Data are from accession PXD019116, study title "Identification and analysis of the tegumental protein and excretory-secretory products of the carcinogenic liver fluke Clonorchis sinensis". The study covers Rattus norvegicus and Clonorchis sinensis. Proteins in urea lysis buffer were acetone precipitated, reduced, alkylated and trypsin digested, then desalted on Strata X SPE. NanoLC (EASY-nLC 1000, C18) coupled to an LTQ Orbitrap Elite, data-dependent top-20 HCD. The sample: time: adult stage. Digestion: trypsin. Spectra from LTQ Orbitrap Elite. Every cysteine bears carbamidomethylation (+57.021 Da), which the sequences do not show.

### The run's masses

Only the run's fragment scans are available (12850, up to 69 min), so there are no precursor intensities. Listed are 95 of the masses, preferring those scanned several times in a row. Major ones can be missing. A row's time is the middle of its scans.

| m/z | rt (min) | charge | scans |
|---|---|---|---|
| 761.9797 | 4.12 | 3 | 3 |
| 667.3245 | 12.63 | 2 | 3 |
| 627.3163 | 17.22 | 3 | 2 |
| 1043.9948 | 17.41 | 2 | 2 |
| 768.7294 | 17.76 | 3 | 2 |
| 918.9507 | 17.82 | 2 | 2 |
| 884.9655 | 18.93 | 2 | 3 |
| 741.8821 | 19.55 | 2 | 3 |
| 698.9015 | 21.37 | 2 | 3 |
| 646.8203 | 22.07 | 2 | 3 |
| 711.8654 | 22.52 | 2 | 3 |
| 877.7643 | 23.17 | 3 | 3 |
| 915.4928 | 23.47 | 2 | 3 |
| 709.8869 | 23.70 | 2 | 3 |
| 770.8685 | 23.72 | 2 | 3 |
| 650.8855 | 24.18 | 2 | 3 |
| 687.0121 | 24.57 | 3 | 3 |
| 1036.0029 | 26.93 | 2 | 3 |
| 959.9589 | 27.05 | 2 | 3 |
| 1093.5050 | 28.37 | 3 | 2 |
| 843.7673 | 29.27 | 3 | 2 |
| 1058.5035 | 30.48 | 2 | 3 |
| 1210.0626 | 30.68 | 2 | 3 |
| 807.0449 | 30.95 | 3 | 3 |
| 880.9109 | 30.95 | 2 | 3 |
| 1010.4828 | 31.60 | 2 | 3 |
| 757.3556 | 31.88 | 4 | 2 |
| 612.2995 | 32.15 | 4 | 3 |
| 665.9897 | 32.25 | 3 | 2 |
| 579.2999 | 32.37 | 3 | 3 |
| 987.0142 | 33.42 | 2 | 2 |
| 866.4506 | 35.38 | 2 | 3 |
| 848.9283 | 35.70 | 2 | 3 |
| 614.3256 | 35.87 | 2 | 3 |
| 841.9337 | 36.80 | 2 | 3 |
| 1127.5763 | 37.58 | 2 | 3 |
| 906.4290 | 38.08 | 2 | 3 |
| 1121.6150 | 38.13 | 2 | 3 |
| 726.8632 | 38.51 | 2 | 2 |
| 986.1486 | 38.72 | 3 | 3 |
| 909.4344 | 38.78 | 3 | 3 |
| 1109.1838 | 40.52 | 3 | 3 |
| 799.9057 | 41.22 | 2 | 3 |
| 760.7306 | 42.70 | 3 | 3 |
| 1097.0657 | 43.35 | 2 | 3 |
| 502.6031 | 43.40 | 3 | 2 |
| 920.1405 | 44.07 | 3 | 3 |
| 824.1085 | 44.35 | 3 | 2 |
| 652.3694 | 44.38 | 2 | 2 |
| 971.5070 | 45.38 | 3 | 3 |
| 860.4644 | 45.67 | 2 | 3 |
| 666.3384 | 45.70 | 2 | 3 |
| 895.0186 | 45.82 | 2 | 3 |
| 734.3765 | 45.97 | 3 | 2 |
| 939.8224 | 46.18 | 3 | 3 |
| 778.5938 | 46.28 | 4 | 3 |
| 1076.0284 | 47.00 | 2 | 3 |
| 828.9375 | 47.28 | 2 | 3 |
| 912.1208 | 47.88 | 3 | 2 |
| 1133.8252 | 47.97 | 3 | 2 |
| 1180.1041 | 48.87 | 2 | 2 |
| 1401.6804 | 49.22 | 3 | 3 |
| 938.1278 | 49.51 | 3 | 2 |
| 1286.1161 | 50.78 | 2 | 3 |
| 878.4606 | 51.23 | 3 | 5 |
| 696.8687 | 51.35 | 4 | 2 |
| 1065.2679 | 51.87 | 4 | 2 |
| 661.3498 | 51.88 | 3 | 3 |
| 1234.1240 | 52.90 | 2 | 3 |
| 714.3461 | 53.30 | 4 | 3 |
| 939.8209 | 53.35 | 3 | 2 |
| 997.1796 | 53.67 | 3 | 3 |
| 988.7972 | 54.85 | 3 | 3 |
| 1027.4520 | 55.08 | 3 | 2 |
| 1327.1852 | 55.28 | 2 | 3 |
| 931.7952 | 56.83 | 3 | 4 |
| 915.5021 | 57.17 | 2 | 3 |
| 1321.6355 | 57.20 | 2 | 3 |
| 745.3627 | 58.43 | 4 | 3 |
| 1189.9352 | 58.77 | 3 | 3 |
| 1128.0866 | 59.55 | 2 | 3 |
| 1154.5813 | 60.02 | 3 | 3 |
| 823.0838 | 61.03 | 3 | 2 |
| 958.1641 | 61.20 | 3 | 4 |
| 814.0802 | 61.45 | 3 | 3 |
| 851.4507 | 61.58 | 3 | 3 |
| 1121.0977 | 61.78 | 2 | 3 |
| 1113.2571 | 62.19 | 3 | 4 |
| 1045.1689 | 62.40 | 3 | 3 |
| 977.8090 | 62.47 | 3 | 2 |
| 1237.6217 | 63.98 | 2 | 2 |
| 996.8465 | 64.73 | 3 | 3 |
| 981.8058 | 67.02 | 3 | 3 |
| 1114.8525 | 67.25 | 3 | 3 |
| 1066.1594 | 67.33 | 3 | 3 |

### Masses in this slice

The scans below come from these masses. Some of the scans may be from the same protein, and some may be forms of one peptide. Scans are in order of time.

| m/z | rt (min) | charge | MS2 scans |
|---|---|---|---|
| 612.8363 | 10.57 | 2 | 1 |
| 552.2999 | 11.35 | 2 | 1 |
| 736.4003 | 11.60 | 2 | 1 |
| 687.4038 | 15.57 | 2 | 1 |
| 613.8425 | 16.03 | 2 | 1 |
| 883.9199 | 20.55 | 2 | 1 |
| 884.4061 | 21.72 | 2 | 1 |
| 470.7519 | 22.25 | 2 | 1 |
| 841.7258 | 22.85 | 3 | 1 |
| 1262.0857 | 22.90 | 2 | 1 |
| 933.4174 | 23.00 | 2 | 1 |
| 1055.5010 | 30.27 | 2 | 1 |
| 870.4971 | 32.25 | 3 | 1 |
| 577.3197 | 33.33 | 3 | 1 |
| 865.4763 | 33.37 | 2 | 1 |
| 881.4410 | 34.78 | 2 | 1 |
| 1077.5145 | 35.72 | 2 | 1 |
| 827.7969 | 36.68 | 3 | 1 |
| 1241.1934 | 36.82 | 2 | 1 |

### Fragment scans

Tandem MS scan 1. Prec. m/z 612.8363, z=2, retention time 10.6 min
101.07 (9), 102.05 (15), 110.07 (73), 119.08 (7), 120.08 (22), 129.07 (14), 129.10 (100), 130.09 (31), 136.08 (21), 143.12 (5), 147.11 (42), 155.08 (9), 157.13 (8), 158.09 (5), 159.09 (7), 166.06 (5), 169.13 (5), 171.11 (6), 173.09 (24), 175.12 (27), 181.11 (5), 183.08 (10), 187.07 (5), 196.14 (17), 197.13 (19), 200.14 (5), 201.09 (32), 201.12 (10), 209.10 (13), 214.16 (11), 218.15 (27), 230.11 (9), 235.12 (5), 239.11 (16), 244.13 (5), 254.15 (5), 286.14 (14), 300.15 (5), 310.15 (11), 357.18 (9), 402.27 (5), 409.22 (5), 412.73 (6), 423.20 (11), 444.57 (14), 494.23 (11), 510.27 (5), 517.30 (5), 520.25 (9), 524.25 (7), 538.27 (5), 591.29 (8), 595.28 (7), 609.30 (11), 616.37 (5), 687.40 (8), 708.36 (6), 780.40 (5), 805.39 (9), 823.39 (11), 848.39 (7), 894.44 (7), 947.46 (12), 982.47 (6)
Proposed peptide: EAVTHAVDALAK
Confidence: firm
Annotated peaks: y1+ = 147.11, y2+ = 218.15, y4+ = 402.27, y5+ = 517.30, y6+ = 616.37, y7+ = 687.40, y8++ = 412.73, b2+ = 201.09, b3+ = 300.15, b5+ = 538.27, b6+ = 609.30, b7+ = 708.36, b8+ = 823.39, b9+ = 894.44, y1-H2O+ = 129.10, y1-NH3+ = 130.09, y2-H2O+ = 200.14, y2-NH3+ = 201.12, b2-H2O+ = 183.08, b5-H2O+ = 520.25, b6-H2O+ = 591.29, b8-H2O+ = 805.39, a1+ = 102.05, a2+ = 173.09, a5+ = 510.27, int(AV-CO) = 143.12, int(AV) = 171.11, int(HA-CO) = 181.11, int(DA) = 187.07, int(HA) = 209.10, int(TH) = 239.11, int(AVD) = 286.14, int(THA) = 310.15, int(AVDA) = 357.18, int(AVTH) = 409.22, int(HAVD) = 423.20, imm. H = 110.07

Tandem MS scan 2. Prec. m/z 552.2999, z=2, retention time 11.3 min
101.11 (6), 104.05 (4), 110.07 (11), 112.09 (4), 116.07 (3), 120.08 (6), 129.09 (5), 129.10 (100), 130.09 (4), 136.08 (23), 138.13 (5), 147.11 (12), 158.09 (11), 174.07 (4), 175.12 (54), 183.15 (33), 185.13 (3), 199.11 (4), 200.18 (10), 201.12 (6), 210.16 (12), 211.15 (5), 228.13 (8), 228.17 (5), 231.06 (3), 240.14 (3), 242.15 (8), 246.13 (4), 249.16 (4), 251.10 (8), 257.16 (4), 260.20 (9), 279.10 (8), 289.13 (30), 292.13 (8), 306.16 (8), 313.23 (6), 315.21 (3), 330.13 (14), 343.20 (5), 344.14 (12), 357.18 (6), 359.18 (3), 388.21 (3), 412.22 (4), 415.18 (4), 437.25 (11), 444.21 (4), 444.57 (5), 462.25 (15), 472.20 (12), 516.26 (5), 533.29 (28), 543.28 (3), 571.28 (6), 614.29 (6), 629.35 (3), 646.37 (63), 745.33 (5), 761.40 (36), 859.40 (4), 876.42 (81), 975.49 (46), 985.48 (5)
Proposed peptide: KVDDLAGVMR
Confidence: firm
Annotated peaks: y1+ = 175.12, y2+ = 306.16, y4+ = 462.25, y5+ = 533.29, y6+ = 646.37, y7+ = 761.40, y8+ = 876.42, y9+ = 975.49, b3+ = 343.20, y1-NH3+ = 158.09, y2-NH3+ = 289.13, y5-NH3+ = 516.26, y8-NH3+ = 859.40, b2-H2O+ = 210.16, b2-NH3+ = 211.15, a1+ = 101.11, a2+ = 200.18, int(LA) = 185.13, int(AGV) = 228.13, int(LAG) = 242.15, int(VDD) = 330.13, int(DDL) = 344.14, int(AGVM) = 359.18, int(DDLA) = 415.18, imm. M = 104.05, imm. R-NH3 = 112.09

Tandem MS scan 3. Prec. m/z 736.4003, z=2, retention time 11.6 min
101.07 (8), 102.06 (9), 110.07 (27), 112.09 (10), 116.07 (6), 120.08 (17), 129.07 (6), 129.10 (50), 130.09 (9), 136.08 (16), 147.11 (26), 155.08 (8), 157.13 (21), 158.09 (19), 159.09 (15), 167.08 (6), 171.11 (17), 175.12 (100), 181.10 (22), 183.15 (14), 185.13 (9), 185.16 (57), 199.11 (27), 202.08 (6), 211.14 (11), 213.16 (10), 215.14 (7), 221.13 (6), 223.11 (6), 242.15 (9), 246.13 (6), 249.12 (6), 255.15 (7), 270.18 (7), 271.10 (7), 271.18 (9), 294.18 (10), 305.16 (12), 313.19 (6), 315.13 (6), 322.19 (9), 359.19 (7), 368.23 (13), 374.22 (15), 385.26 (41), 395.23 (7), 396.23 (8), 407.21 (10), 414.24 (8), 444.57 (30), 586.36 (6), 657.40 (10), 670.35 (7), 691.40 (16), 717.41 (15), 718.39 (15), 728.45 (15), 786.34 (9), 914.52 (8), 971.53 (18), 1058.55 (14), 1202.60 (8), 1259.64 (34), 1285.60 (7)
Proposed peptide: IVGGSSGGEAALVAQR
Confidence: firm
Annotated peaks: y1+ = 175.12, y3+ = 374.22, y5+ = 586.36, y6+ = 657.40, y7+ = 728.45, y9+ = 914.52, y10+ = 971.53, y11+ = 1058.55, y13+ = 1202.60, y14+ = 1259.64, b2+ = 213.16, b3+ = 270.18, b5+ = 414.24, y1-NH3+ = 158.09, b5-H2O+ = 396.23, a2+ = 185.16, int(GGS) = 202.08, int(GGEA) = 315.13, imm. Q = 101.07, imm. E = 102.06, imm. R-NH3 = 112.09

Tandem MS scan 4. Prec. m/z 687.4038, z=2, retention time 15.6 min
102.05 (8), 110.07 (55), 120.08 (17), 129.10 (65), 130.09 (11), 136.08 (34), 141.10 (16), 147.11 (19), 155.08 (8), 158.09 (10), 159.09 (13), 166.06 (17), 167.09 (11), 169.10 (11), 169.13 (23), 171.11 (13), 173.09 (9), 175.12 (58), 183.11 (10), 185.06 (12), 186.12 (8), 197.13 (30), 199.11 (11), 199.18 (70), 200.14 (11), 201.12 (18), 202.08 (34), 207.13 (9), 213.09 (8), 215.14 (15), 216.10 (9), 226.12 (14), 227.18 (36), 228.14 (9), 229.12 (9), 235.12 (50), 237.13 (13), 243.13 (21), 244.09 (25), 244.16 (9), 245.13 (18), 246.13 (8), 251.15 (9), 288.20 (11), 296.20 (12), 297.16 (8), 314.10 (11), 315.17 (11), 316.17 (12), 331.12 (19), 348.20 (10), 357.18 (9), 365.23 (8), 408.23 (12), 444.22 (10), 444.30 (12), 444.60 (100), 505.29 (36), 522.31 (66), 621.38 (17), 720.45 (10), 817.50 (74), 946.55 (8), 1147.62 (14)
Proposed peptide: LLSNEPVVPHLR
Confidence: firm
Annotated peaks: y1+ = 175.12, y2+ = 288.20, y4+ = 522.31, y5+ = 621.38, y6+ = 720.45, y7+ = 817.50, y8+ = 946.55, y10+ = 1147.62, b2+ = 227.18, y1-NH3+ = 158.09, y3-NH3+ = 408.23, y4-NH3+ = 505.29, b3-H2O+ = 296.20, a2+ = 199.18, int(LSN-H2O) = 297.16, int(LSN) = 315.17, int(SNE) = 331.12, int(PHL) = 348.20, imm. E = 102.05, imm. H = 110.07

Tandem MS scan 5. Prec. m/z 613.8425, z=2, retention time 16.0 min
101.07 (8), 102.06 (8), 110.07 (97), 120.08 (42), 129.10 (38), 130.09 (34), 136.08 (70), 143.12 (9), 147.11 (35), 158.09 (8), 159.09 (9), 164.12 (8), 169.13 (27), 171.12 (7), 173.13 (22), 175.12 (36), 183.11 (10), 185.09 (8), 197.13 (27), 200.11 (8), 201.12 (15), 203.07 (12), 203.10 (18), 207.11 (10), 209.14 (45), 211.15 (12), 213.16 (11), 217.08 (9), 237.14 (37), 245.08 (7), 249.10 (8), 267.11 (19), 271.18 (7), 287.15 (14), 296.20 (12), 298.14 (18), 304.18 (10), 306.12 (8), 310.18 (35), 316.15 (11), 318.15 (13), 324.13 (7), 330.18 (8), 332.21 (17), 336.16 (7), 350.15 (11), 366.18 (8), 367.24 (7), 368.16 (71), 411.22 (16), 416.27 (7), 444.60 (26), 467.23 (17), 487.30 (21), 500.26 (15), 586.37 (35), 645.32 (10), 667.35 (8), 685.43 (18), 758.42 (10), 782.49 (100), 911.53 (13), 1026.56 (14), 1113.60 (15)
Proposed peptide: LSDEPVVAQLR
Confidence: firm
Annotated peaks: y1+ = 175.12, y3+ = 416.27, y4+ = 487.30, y5+ = 586.37, y6+ = 685.43, y7+ = 782.49, y8+ = 911.53, y9+ = 1026.56, y10+ = 1113.60, b2+ = 201.12, b3+ = 316.15, y1-NH3+ = 158.09, y2-NH3+ = 271.18, b2-H2O+ = 183.11, b3-H2O+ = 298.14, a2+ = 173.13, int(PVV) = 296.20, imm. Q = 101.07, imm. E = 102.06

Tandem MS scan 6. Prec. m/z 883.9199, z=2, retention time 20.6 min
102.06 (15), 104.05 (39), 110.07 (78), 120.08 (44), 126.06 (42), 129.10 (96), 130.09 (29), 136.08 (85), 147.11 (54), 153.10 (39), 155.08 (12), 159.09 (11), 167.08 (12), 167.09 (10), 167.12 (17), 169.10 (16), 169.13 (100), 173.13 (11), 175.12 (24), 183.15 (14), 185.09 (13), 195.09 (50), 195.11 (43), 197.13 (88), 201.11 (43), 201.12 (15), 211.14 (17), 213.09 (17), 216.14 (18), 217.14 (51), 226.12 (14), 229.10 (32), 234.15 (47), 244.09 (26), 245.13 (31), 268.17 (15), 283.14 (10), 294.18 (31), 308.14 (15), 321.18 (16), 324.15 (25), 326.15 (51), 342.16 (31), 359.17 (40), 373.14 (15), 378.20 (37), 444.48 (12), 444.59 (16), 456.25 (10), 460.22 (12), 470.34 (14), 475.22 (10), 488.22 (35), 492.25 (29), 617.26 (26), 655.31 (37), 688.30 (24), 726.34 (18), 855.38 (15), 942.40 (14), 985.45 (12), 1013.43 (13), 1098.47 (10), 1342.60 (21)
Proposed peptide: VPPMPFNEEAYNGSSK
Confidence: firm
Annotated peaks: y1+ = 147.11, y2+ = 234.15, y3+ = 321.18, y4+ = 378.20, y5+ = 492.25, y6+ = 655.31, y10+ = 1098.47, y12+ = 1342.60, b2+ = 197.13, b3+ = 294.18, y1-H2O+ = 129.10, y1-NH3+ = 130.09, y2-H2O+ = 216.14, y5-NH3+ = 475.22, a2+ = 169.13, int(PPM) = 326.15, int(PFN) = 359.17, int(NEE) = 373.14, int(PFNE) = 488.22, int(PFNEE) = 617.26, int(PFNEEA) = 688.30, imm. E = 102.06, imm. M = 104.05, imm. F = 120.08, imm. Y = 136.08

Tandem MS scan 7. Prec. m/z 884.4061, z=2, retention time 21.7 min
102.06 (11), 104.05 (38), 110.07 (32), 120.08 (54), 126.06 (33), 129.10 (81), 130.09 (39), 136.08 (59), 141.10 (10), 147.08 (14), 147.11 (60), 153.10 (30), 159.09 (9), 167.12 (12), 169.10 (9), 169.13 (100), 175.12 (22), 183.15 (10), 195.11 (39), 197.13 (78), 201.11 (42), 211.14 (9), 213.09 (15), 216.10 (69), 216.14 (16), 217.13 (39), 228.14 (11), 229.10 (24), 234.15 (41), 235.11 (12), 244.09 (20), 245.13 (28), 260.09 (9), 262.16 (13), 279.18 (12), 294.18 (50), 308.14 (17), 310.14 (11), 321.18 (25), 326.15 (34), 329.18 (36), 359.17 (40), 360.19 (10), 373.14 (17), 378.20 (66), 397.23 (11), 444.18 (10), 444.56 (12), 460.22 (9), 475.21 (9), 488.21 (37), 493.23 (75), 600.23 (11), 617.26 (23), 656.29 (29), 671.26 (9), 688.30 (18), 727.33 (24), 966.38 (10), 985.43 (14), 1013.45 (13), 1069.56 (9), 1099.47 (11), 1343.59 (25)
Relative to scan 6, the neutral mass is about 0.97 Da heavier. Shared peaks include scan 6's b2+, b3+, y1+, y2+, y3+ and y4+. Shifted by that mass: that scan's y5+ to 493.23, y6+ to 656.29, y10+ to 1099.47, y12+ to 1343.59.
Proposed peptide: VPPMPFNEEAYN(+0.98)GSSK
Confidence: firm
Annotated peaks: y1+ = 147.11, y2+ = 234.15, y3+ = 321.18, y4+ = 378.20, y5+ = 493.23, y6+ = 656.29, y7+ = 727.33, y10+ = 1099.47, y12+ = 1343.59, b2+ = 197.13, b3+ = 294.18, y1-H2O+ = 129.10, y1-NH3+ = 130.09, y2-H2O+ = 216.14, y4-H2O+ = 360.19, a2+ = 169.13, int(PP-CO) = 167.12, int(PP) = 195.11, int(PM-CO) = 201.11, int(NE-CO) = 216.10, int(PF-CO) = 217.13, int(PM) = 229.10, int(AY) = 235.11, int(NE) = 244.09, int(PF) = 245.13, int(N(+0.98)GS) = 260.09, int(PPM) = 326.15, int(PFN) = 359.17, int(NEE) = 373.14, int(NEEA) = 444.18, int(PFNE) = 488.21, int(PFNEE) = 617.26, int(PFNEEA) = 688.30, imm. E = 102.06, imm. M = 104.05, imm. F = 120.08, imm. Y = 136.08

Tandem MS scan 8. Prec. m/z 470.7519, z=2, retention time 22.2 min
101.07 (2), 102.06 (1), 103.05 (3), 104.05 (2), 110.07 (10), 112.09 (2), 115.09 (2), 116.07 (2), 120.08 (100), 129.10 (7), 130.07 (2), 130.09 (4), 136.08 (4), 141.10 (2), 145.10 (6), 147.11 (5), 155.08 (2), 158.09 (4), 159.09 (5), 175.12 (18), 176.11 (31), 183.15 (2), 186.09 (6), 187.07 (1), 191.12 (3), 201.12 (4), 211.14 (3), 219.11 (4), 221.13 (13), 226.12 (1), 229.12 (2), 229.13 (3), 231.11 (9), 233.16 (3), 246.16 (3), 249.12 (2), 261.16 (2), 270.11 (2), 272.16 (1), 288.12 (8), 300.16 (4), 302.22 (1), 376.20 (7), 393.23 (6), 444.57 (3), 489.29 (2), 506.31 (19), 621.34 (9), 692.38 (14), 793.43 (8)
Proposed peptide: FTADIFAR
Confidence: firm
Annotated peaks: y1+ = 175.12, y2+ = 246.16, y3+ = 393.23, y4+ = 506.31, y5+ = 621.34, y6+ = 692.38, y7+ = 793.43, b2+ = 249.12, y1-NH3+ = 158.09, y2-NH3+ = 229.13, y3-NH3+ = 376.20, y4-NH3+ = 489.29, b2-H2O+ = 231.11, a2+ = 221.13, int(AD) = 187.07, int(FA-CO) = 191.12, int(FA) = 219.11, int(TAD-H2O) = 270.11, int(TAD) = 288.12, int(ADI) = 300.16, imm. R-NH3 = 112.09, imm. F = 120.08

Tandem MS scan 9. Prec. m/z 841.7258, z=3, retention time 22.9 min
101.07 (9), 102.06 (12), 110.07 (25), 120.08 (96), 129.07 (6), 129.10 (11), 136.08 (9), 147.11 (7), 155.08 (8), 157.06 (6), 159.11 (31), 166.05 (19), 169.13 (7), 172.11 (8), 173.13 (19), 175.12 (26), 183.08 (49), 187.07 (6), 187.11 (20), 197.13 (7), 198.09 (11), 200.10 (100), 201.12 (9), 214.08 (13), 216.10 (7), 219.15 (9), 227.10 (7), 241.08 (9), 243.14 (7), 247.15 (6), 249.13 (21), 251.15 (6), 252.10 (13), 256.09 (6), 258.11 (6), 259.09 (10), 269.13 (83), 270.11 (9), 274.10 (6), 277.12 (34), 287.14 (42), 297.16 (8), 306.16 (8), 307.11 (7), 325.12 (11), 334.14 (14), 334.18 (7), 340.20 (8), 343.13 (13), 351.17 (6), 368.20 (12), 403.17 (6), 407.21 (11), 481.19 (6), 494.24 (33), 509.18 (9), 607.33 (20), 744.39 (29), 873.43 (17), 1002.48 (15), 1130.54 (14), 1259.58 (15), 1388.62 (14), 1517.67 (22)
Proposed peptide: AQSVFEGSSIEEEQEEHLSTMR
Confidence: firm
Annotated peaks: y1+ = 175.12, y2+ = 306.16, y3+ = 407.21, y4+ = 494.24, y5+ = 607.33, y6+ = 744.39, y7+ = 873.43, y8+ = 1002.48, y9+ = 1130.54, y10+ = 1259.58, y11+ = 1388.62, y12+ = 1517.67, b2+ = 200.10, b3+ = 287.14, b2-NH3+ = 183.08, b3-H2O+ = 269.13, b4-H2O+ = 368.20, a2+ = 172.11, int(SV-CO) = 159.11, int(SI-CO) = 173.13, int(EG) = 187.07, int(SV) = 187.11, int(QS-H2O) = 198.09, int(SI) = 201.12, int(QS) = 216.10, int(VF-CO) = 219.15, int(EE-H2O) = 241.08, int(IE) = 243.14, int(VF) = 247.15, int(FE-CO) = 249.13, int(HL) = 251.15, int(EGS-H2O) = 256.09, int(EQ) = 258.11, int(EE) = 259.09, int(EGS) = 274.10, int(FE) = 277.12, int(FEG) = 334.14, int(SVF) = 334.18, imm. Q = 101.07, imm. E = 102.06, imm. H = 110.07, imm. F = 120.08

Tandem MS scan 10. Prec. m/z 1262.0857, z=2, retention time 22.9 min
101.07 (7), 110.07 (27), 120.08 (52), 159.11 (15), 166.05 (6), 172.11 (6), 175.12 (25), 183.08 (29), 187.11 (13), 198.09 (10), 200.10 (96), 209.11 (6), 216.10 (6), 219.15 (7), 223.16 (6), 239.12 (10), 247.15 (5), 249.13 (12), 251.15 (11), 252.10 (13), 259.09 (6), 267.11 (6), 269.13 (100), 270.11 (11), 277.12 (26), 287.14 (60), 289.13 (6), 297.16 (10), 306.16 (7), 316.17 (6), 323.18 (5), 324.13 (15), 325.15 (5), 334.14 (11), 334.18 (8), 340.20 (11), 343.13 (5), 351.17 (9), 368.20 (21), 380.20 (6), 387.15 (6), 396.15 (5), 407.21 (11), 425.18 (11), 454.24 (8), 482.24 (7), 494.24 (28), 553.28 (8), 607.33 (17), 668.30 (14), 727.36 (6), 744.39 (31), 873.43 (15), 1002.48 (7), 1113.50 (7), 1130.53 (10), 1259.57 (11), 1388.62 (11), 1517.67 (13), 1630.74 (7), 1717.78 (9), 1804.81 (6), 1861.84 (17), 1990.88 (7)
The same neutral mass as scan 9, at another charge and at about the same time. Shared peaks include that scan's y5+, y6+, y7+, y8+, y9+, y10+, y11+ and y12+.
Proposed peptide: AQSVFEGSSIEEEQEEHLSTMR
Confidence: firm
Annotated peaks: y1+ = 175.12, y2+ = 306.16, y3+ = 407.21, y4+ = 494.24, y5+ = 607.33, y6+ = 744.39, y7+ = 873.43, y8+ = 1002.48, y9+ = 1130.53, y10+ = 1259.57, y11+ = 1388.62, y12+ = 1517.67, y13+ = 1630.74, y14+ = 1717.78, y15+ = 1804.81, y16+ = 1861.84, y17+ = 1990.88, b2+ = 200.10, b3+ = 287.14, y2-NH3+ = 289.13, y6-NH3+ = 727.36, y9-NH3+ = 1113.50, b2-NH3+ = 183.08, b3-H2O+ = 269.13, b4-H2O+ = 368.20, a2+ = 172.11, int(SV-CO) = 159.11, int(SV) = 187.11, int(QS-H2O) = 198.09, int(QS) = 216.10, int(VF-CO) = 219.15, int(HL-CO) = 223.16, int(EH-CO) = 239.12, int(VF) = 247.15, int(FE-CO) = 249.13, int(HL) = 251.15, int(EE) = 259.09, int(EH) = 267.11, int(FE) = 277.12, int(SVF-H2O) = 316.17, int(FEG) = 334.14, int(SVF) = 334.18, int(EHL) = 380.20, int(EEQ) = 387.15, int(EEH) = 396.15, imm. Q = 101.07, imm. H = 110.07, imm. F = 120.08

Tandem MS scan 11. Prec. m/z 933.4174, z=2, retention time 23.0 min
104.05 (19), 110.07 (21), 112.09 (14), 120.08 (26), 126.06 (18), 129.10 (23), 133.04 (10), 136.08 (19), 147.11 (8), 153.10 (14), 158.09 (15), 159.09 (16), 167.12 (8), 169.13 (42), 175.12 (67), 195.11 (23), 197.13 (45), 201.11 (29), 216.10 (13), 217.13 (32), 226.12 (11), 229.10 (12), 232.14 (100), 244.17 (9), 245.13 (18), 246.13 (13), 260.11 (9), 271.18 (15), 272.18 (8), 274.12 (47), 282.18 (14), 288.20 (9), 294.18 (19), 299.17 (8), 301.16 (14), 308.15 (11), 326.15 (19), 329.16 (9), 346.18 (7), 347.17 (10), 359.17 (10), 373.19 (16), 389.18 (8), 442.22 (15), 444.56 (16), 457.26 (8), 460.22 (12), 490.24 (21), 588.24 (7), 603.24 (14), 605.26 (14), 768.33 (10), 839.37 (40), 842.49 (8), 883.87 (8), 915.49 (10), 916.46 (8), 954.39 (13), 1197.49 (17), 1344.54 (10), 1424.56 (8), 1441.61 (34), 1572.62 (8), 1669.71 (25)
Proposed peptide: VPPMPFNEDAYN(+0.98)GSNGR
Confidence: fair
Next best: VPPMPFNEDAYNGSN(+0.98)GR (speculative)
Annotated peaks (best match): y1+ = 175.12, y2+ = 232.14, y3+ = 346.18, y5+ = 490.24, y6+ = 605.26, y7+ = 768.33, y8+ = 839.37, y9+ = 954.39, y11+ = 1197.49, y12+ = 1344.54, y13+ = 1441.61, y14+ = 1572.62, y15+ = 1669.71, y16++ = 883.87, b2+ = 197.13, b3+ = 294.18, y1-NH3+ = 158.09, y3-NH3+ = 329.16, y6-NH3+ = 588.24, y13-NH3+ = 1424.56, a2+ = 169.13, int(PP-CO) = 167.12, int(PP) = 195.11, int(PM-CO) = 201.11, int(PF-CO) = 217.13, int(PM) = 229.10, int(PF) = 245.13, int(PPM) = 326.15, int(PFN) = 359.17, int(PFNED) = 603.24, imm. M = 104.05, imm. R-NH3 = 112.09, imm. F = 120.08, imm. Y = 136.08

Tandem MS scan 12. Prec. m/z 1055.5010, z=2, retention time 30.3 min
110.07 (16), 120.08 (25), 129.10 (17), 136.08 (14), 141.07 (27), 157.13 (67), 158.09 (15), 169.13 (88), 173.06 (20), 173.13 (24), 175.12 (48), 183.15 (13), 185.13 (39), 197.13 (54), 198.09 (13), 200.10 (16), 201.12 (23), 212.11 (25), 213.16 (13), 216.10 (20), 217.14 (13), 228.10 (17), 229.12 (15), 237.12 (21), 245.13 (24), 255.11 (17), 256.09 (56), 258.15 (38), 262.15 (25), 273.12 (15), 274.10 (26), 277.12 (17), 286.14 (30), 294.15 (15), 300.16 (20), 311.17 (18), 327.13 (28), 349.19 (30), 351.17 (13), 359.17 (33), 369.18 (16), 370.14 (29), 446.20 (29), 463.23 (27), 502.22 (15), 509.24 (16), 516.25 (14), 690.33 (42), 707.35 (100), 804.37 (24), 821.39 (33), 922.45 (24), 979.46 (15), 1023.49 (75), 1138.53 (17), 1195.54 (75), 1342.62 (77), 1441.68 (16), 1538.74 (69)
Proposed peptide: ALDGTNPVFGDTTNPFNSSR
Confidence: firm
Annotated peaks: y1+ = 175.12, y2+ = 262.15, y3+ = 349.19, y4+ = 463.23, y6+ = 707.35, y7+ = 821.39, y8+ = 922.45, y9+ = 1023.49, y10+ = 1138.53, y11+ = 1195.54, y12+ = 1342.62, y13+ = 1441.68, y14+ = 1538.74, b2+ = 185.13, b3+ = 300.16, y1-NH3+ = 158.09, y2-NH3+ = 245.13, y4-NH3+ = 446.20, y6-NH3+ = 690.33, y7-NH3+ = 804.37, a2+ = 157.13, int(PV-CO) = 169.13, int(DG) = 173.06, int(PV) = 197.13, int(TN-H2O) = 198.09, int(LD-CO) = 201.12, int(NP) = 212.11, int(TN) = 216.10, int(LD) = 229.12, int(GTN-H2O) = 255.11, int(DGT-H2O) = 256.09, int(GTN) = 273.12, int(DGT) = 274.10, int(LDG) = 286.14, int(NPV) = 311.17, int(NPF) = 359.17, int(PVFGD) = 516.25, imm. F = 120.08

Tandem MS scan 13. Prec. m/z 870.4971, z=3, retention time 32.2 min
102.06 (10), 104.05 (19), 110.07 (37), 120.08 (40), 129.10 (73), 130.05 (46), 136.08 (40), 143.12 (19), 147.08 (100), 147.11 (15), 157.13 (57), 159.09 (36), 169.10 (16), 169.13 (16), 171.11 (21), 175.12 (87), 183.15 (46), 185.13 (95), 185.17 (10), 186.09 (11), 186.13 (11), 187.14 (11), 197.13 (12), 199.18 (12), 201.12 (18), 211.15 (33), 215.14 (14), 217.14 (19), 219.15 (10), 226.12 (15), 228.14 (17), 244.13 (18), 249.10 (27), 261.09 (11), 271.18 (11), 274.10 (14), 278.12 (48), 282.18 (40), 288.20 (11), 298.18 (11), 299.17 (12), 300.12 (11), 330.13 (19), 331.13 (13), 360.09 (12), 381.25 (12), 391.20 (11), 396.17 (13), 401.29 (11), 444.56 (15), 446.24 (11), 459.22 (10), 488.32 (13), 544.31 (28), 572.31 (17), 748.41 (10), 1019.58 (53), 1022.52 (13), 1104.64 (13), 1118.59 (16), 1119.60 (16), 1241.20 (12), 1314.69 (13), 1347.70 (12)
Proposed peptide: KGSEGLPIAVQVVGRPFQEETVLR
Confidence: good
Annotated peaks: y1+ = 175.12, y2+ = 288.20, y4+ = 488.32, y9+ = 1118.59, y18++ = 1019.58, y20++ = 1104.64, y23++ = 1241.20, b2+ = 186.13, b5+ = 459.22, b6+ = 572.31, y2-NH3+ = 271.18, y11-NH3+ = 1314.69, b2-NH3+ = 169.10, a6+ = 544.31, int(PIA) = 282.18, int(AVQ) = 299.17, int(GSEG) = 331.13, int(GLPI) = 381.25, imm. E = 102.06, imm. F = 120.08, y9+ 13C = 1119.60

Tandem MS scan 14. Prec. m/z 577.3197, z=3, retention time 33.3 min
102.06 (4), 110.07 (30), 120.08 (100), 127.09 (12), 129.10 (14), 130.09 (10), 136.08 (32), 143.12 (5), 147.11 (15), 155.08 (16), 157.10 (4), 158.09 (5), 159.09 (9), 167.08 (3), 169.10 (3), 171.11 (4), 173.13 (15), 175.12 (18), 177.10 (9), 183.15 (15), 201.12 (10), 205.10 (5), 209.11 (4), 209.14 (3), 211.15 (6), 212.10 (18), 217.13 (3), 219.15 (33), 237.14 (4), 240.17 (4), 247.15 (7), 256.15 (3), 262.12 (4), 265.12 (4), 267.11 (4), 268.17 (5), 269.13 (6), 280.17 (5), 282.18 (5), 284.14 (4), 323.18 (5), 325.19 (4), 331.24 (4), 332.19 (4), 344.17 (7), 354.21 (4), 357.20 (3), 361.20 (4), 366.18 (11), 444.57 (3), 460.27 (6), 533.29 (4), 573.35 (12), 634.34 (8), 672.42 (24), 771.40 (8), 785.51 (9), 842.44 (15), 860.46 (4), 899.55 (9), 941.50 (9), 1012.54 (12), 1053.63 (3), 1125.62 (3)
Proposed peptide: FVGFGPIAVAHTMGGLR
Confidence: firm
Annotated peaks: y1+ = 175.12, y5+ = 533.29, y6+ = 634.34, y7+ = 771.40, y8+ = 842.44, y9+ = 941.50, y10+ = 1012.54, y11+ = 1125.62, b2+ = 247.15, y1-NH3+ = 158.09, a2+ = 219.15, int(GP-CO) = 127.09, int(VG-CO) = 129.10, int(AV-CO) = 143.12, int(GP) = 155.08, int(VG) = 157.10, int(AV) = 171.11, int(GF-CO) = 177.10, int(PI-CO) = 183.15, int(GF) = 205.10, int(AH) = 209.11, int(PI) = 211.15, int(GFG) = 262.12, int(GPI) = 268.17, int(PIA) = 282.18, imm. H = 110.07, imm. F = 120.08

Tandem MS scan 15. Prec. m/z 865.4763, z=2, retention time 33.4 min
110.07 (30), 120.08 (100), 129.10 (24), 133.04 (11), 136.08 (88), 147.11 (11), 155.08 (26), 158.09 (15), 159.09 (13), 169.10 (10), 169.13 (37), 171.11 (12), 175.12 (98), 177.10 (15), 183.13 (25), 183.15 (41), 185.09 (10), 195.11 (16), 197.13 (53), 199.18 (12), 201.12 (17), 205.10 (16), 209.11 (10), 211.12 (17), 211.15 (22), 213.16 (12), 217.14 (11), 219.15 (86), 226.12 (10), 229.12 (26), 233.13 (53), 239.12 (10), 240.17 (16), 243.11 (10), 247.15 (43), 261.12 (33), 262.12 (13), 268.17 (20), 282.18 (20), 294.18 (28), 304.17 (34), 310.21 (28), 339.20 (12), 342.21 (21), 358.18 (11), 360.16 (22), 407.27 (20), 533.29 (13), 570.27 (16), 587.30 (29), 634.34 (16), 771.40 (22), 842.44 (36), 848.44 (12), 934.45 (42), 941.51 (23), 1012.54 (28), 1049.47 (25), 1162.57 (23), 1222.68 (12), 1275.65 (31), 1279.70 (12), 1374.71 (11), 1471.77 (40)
Same neutral mass as scan 14, at another charge and at about the same time. Recurring here: that scan's b2+, y1+, y5+, y6+, y7+, y8+, y9+ and y10+.
Proposed peptide: FVGFGPIAVAHTMGGLR
Confidence: firm
Annotated peaks: y1+ = 175.12, y5+ = 533.29, y6+ = 634.34, y7+ = 771.40, y8+ = 842.44, y9+ = 941.51, y10+ = 1012.54, y12+ = 1222.68, y13+ = 1279.70, b2+ = 247.15, b3+ = 304.17, y1-NH3+ = 158.09, b6-H2O+ = 587.30, a2+ = 219.15, int(GFG) = 262.12, int(GPI) = 268.17, int(PIA) = 282.18, int(GPIA) = 339.20, imm. H = 110.07, imm. F = 120.08
Likely also present: YPPVLIDSMNQLADR/2 at m/z 866.45, with b2+ = 261.12, b3+ = 358.18, y8+ = 934.45, y9+ = 1049.47, y10+ = 1162.57, y11+ = 1275.65, y12+ = 1374.71, y13+ = 1471.77

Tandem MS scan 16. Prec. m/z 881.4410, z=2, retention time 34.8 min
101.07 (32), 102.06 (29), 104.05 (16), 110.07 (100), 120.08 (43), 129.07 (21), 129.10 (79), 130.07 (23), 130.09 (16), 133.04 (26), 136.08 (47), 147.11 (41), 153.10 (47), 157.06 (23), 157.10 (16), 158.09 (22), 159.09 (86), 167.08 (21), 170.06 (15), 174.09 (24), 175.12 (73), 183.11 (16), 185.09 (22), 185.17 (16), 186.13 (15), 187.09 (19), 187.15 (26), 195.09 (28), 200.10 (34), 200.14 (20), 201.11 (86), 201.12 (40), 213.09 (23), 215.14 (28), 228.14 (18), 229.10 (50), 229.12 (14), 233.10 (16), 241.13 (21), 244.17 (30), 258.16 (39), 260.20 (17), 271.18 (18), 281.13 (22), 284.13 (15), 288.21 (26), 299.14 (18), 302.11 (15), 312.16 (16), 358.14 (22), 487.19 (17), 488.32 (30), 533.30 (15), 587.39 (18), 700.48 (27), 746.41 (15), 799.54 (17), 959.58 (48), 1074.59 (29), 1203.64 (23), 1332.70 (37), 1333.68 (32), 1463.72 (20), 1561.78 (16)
Proposed peptide: NSPMEEDCVLVTVLR
Confidence: firm
Annotated peaks: y1+ = 175.12, y2+ = 288.21, y4+ = 488.32, y5+ = 587.39, y6+ = 700.48, y7+ = 799.54, y8+ = 959.58, y9+ = 1074.59, y10+ = 1203.64, y11+ = 1332.70, y12+ = 1463.72, b3+ = 299.14, y1-NH3+ = 158.09, y2-NH3+ = 271.18, b3-H2O+ = 281.13, a2+ = 174.09, int(PME) = 358.14, int(PMEE) = 487.19, imm. E = 102.06, imm. M = 104.05, imm. C(cam) = 133.04

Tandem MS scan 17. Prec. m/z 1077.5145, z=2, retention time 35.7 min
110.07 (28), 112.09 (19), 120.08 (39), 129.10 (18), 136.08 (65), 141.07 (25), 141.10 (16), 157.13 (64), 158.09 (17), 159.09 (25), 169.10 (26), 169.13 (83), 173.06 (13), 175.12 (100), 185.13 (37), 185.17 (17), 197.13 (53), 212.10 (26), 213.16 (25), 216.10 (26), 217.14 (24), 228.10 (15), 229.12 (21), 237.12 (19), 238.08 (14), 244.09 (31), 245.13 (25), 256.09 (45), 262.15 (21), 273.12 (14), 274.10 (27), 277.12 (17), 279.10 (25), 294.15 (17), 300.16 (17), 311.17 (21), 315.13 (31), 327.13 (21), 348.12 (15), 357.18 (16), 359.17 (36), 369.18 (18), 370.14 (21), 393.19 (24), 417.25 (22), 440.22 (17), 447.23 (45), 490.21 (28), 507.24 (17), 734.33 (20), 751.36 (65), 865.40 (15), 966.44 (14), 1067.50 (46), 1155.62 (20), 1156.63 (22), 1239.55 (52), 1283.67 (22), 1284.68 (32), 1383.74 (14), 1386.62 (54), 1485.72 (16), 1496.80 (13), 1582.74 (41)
Proposed peptide: ALDGTNPVFGDTTNPFNMSR
Confidence: firm
Annotated peaks: y1+ = 175.12, y2+ = 262.15, y3+ = 393.19, y4+ = 507.24, y6+ = 751.36, y7+ = 865.40, y8+ = 966.44, y9+ = 1067.50, y11+ = 1239.55, y12+ = 1386.62, y14+ = 1582.74, b2+ = 185.13, b3+ = 300.16, b4+ = 357.18, y1-NH3+ = 158.09, y2-NH3+ = 245.13, y4-NH3+ = 490.21, y6-NH3+ = 734.33, b5-H2O+ = 440.22, a2+ = 157.13, int(DGT-H2O) = 256.09, int(GTN) = 273.12, int(DGT) = 274.10, int(NPV) = 311.17, int(NPF) = 359.17, imm. R-NH3 = 112.09, imm. F = 120.08

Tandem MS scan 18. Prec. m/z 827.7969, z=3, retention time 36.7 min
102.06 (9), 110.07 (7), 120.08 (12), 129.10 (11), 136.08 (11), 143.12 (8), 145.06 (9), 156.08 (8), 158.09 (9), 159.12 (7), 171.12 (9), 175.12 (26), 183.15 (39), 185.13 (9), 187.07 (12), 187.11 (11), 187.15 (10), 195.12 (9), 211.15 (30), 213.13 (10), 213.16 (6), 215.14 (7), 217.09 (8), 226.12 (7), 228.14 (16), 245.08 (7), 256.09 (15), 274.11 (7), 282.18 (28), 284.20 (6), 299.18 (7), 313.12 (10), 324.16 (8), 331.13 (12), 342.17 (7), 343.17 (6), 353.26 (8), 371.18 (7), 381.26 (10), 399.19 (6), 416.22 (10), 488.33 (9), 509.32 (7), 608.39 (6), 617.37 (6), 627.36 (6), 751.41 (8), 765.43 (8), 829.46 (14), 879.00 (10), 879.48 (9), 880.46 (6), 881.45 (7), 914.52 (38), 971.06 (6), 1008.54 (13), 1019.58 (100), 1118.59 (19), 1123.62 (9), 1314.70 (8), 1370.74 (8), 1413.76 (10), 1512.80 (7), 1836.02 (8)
Compared with scan 13, this peptide measures about 128.10 Da lighter. Shared peaks include scan 13's y1+, y4+, y9+ and y18++. Shifted by that mass: that scan's b5+ to 331.13 (b4+ here).
Proposed peptide: GSEGLPIAVQVVGRPFQEETVLR
Confidence: firm
Annotated peaks: y1+ = 175.12, y4+ = 488.33, y5+ = 617.37, y9+ = 1118.59, y13++ = 765.43, y14++ = 829.46, y15++ = 879.00, y16++ = 914.52, y17++ = 971.06, y18++ = 1019.58, b2+ = 145.06, b3+ = 274.11, b4+ = 331.13, y1-NH3+ = 158.09, y11-NH3+ = 1314.70, y12-NH3+ = 1413.76, b3-H2O+ = 256.09, b4-H2O+ = 313.12, int(GL-CO) = 143.12, int(GL) = 171.12, int(LP-CO) = 183.15, int(EG) = 187.07, int(LP) = 211.15, int(VL) = 213.16, int(SE) = 217.09, int(VQ) = 228.14, int(PIA) = 282.18, int(IAV) = 284.20, int(PIAVQ) = 509.32, imm. E = 102.06, imm. F = 120.08

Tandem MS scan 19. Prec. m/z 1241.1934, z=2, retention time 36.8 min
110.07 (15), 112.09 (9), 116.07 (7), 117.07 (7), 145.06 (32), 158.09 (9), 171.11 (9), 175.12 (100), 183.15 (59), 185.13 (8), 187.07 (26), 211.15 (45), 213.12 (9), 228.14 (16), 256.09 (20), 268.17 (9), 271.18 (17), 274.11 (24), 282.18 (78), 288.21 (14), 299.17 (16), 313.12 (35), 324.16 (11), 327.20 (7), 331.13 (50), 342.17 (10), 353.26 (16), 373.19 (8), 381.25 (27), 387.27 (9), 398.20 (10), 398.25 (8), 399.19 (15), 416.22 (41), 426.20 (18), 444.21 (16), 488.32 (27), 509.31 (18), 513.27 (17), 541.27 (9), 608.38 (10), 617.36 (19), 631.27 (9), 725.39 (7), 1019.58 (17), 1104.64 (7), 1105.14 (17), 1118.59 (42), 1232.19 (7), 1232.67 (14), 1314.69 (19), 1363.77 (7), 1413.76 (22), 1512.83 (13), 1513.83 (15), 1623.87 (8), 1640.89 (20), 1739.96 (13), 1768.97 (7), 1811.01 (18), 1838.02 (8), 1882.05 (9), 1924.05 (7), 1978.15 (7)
The same neutral mass as scan 18, at another charge and at about the same time. Shared peaks include scan 18's b2+, b3+, b4+, y1+, y4+, y5+, y9+ and y18++.
Proposed peptide: GSEGLPIAVQVVGRPFQEETVLR
Confidence: firm
Annotated peaks: y1+ = 175.12, y2+ = 288.21, y3+ = 387.27, y4+ = 488.32, y5+ = 617.36, y9+ = 1118.59, y18++ = 1019.58, y20++ = 1104.64, b2+ = 145.06, b3+ = 274.11, b4+ = 331.13, b5+ = 444.21, b6+ = 541.27, b8+ = 725.39, b14+ = 1363.77, y1-NH3+ = 158.09, y2-NH3+ = 271.18, y11-NH3+ = 1314.69, y12-NH3+ = 1413.76, y13-NH3+ = 1512.83, y14-NH3+ = 1640.89, y15-NH3+ = 1739.96, y16-NH3+ = 1811.01, b3-H2O+ = 256.09, b4-H2O+ = 313.12, b5-H2O+ = 426.20, a2+ = 117.07, a5+ = 416.22, a6+ = 513.27, precursor-H2O++ = 1232.19, precursor-NH3++ = 1232.67, int(GL) = 171.11, int(LP-CO) = 183.15, int(IA) = 185.13, int(EG) = 187.07, int(LP) = 211.15, int(VQ) = 228.14, int(GLP) = 268.17, int(PIA) = 282.18, int(AVQ) = 299.17, int(VQV) = 327.20, int(PFQ) = 373.19, int(GLPI) = 381.25, int(PIAVQ) = 509.31, int(PIAVQV) = 608.38, int(PFQEE) = 631.27, imm. R-NH3 = 112.09, y20++ 13C = 1105.14, y13-NH3+ 13C = 1513.83

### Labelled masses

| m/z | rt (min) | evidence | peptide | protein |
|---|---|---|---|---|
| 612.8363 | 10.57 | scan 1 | EAVTHAVDALAK | Fatty-acid amide hydrolase 1 (G7YK67) |
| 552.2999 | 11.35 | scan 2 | KVDDLAGVMR | Fatty-acid amide hydrolase 1 (G7YK67) |
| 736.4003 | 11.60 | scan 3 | IVGGSSGGEAALVAQR | Fatty-acid amide hydrolase 1 (G7YK67) |
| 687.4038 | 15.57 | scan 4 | LLSNEPVVPHLR | a variant or close relative of Fatty-acid amide hydrolase 1 (G7YK67) |
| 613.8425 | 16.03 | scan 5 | LSDEPVVAQLR | Fatty-acid amide hydrolase 1 (G7YK67) |
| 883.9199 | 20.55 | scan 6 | VPPMPFNEEAYNGSSK | a variant or close relative of Fatty-acid amide hydrolase 1 (G7YK67) |
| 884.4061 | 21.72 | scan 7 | VPPMPFNEEAYN(+0.98)GSSK | a variant or close relative of Fatty-acid amide hydrolase 1 (G7YK67) |
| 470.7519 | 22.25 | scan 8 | FTADIFAR | Fatty-acid amide hydrolase 1 (G7YK67) |
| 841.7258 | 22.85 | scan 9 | AQSVFEGSSIEEEQEEHLSTMR | Fatty-acid amide hydrolase 1 (G7YK67) |
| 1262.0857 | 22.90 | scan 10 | AQSVFEGSSIEEEQEEHLSTMR | Fatty-acid amide hydrolase 1 (G7YK67) |
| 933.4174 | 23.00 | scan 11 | VPPMPFNEDAYN(+0.98)GSNGR (site uncertain) | Fatty-acid amide hydrolase 1 (G7YK67) |
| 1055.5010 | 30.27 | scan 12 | ALDGTNPVFGDTTNPFNSSR | Fatty-acid amide hydrolase 1 (G7YK67) |
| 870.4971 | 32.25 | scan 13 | KGSEGLPIAVQVVGRPFQEETVLR | Fatty-acid amide hydrolase 1 (G7YK67) |
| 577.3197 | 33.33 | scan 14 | FVGFGPIAVAHTMGGLR | Fatty-acid amide hydrolase 1 (G7YK67) |
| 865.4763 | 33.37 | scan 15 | FVGFGPIAVAHTMGGLR | Fatty-acid amide hydrolase 1 (G7YK67) |
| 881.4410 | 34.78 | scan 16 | NSPMEEDCVLVTVLR | Fatty-acid amide hydrolase 1 (G7YK67) |
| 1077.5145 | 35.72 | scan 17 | ALDGTNPVFGDTTNPFNMSR | Fatty-acid amide hydrolase 1 (G7YK67) |
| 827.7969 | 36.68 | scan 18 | GSEGLPIAVQVVGRPFQEETVLR | Fatty-acid amide hydrolase 1 (G7YK67) |
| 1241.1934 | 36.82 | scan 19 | GSEGLPIAVQVVGRPFQEETVLR | Fatty-acid amide hydrolase 1 (G7YK67) |

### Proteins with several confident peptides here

- Scans 1, 2, 3, 4, 5, 6, 7, 8, 9, 10, 11, 12, 13, 14, 15, 16, 17, 18 and 19: 15 peptides of Fatty-acid amide hydrolase 1 (CLF_110064, G7YK67) or of its close relatives.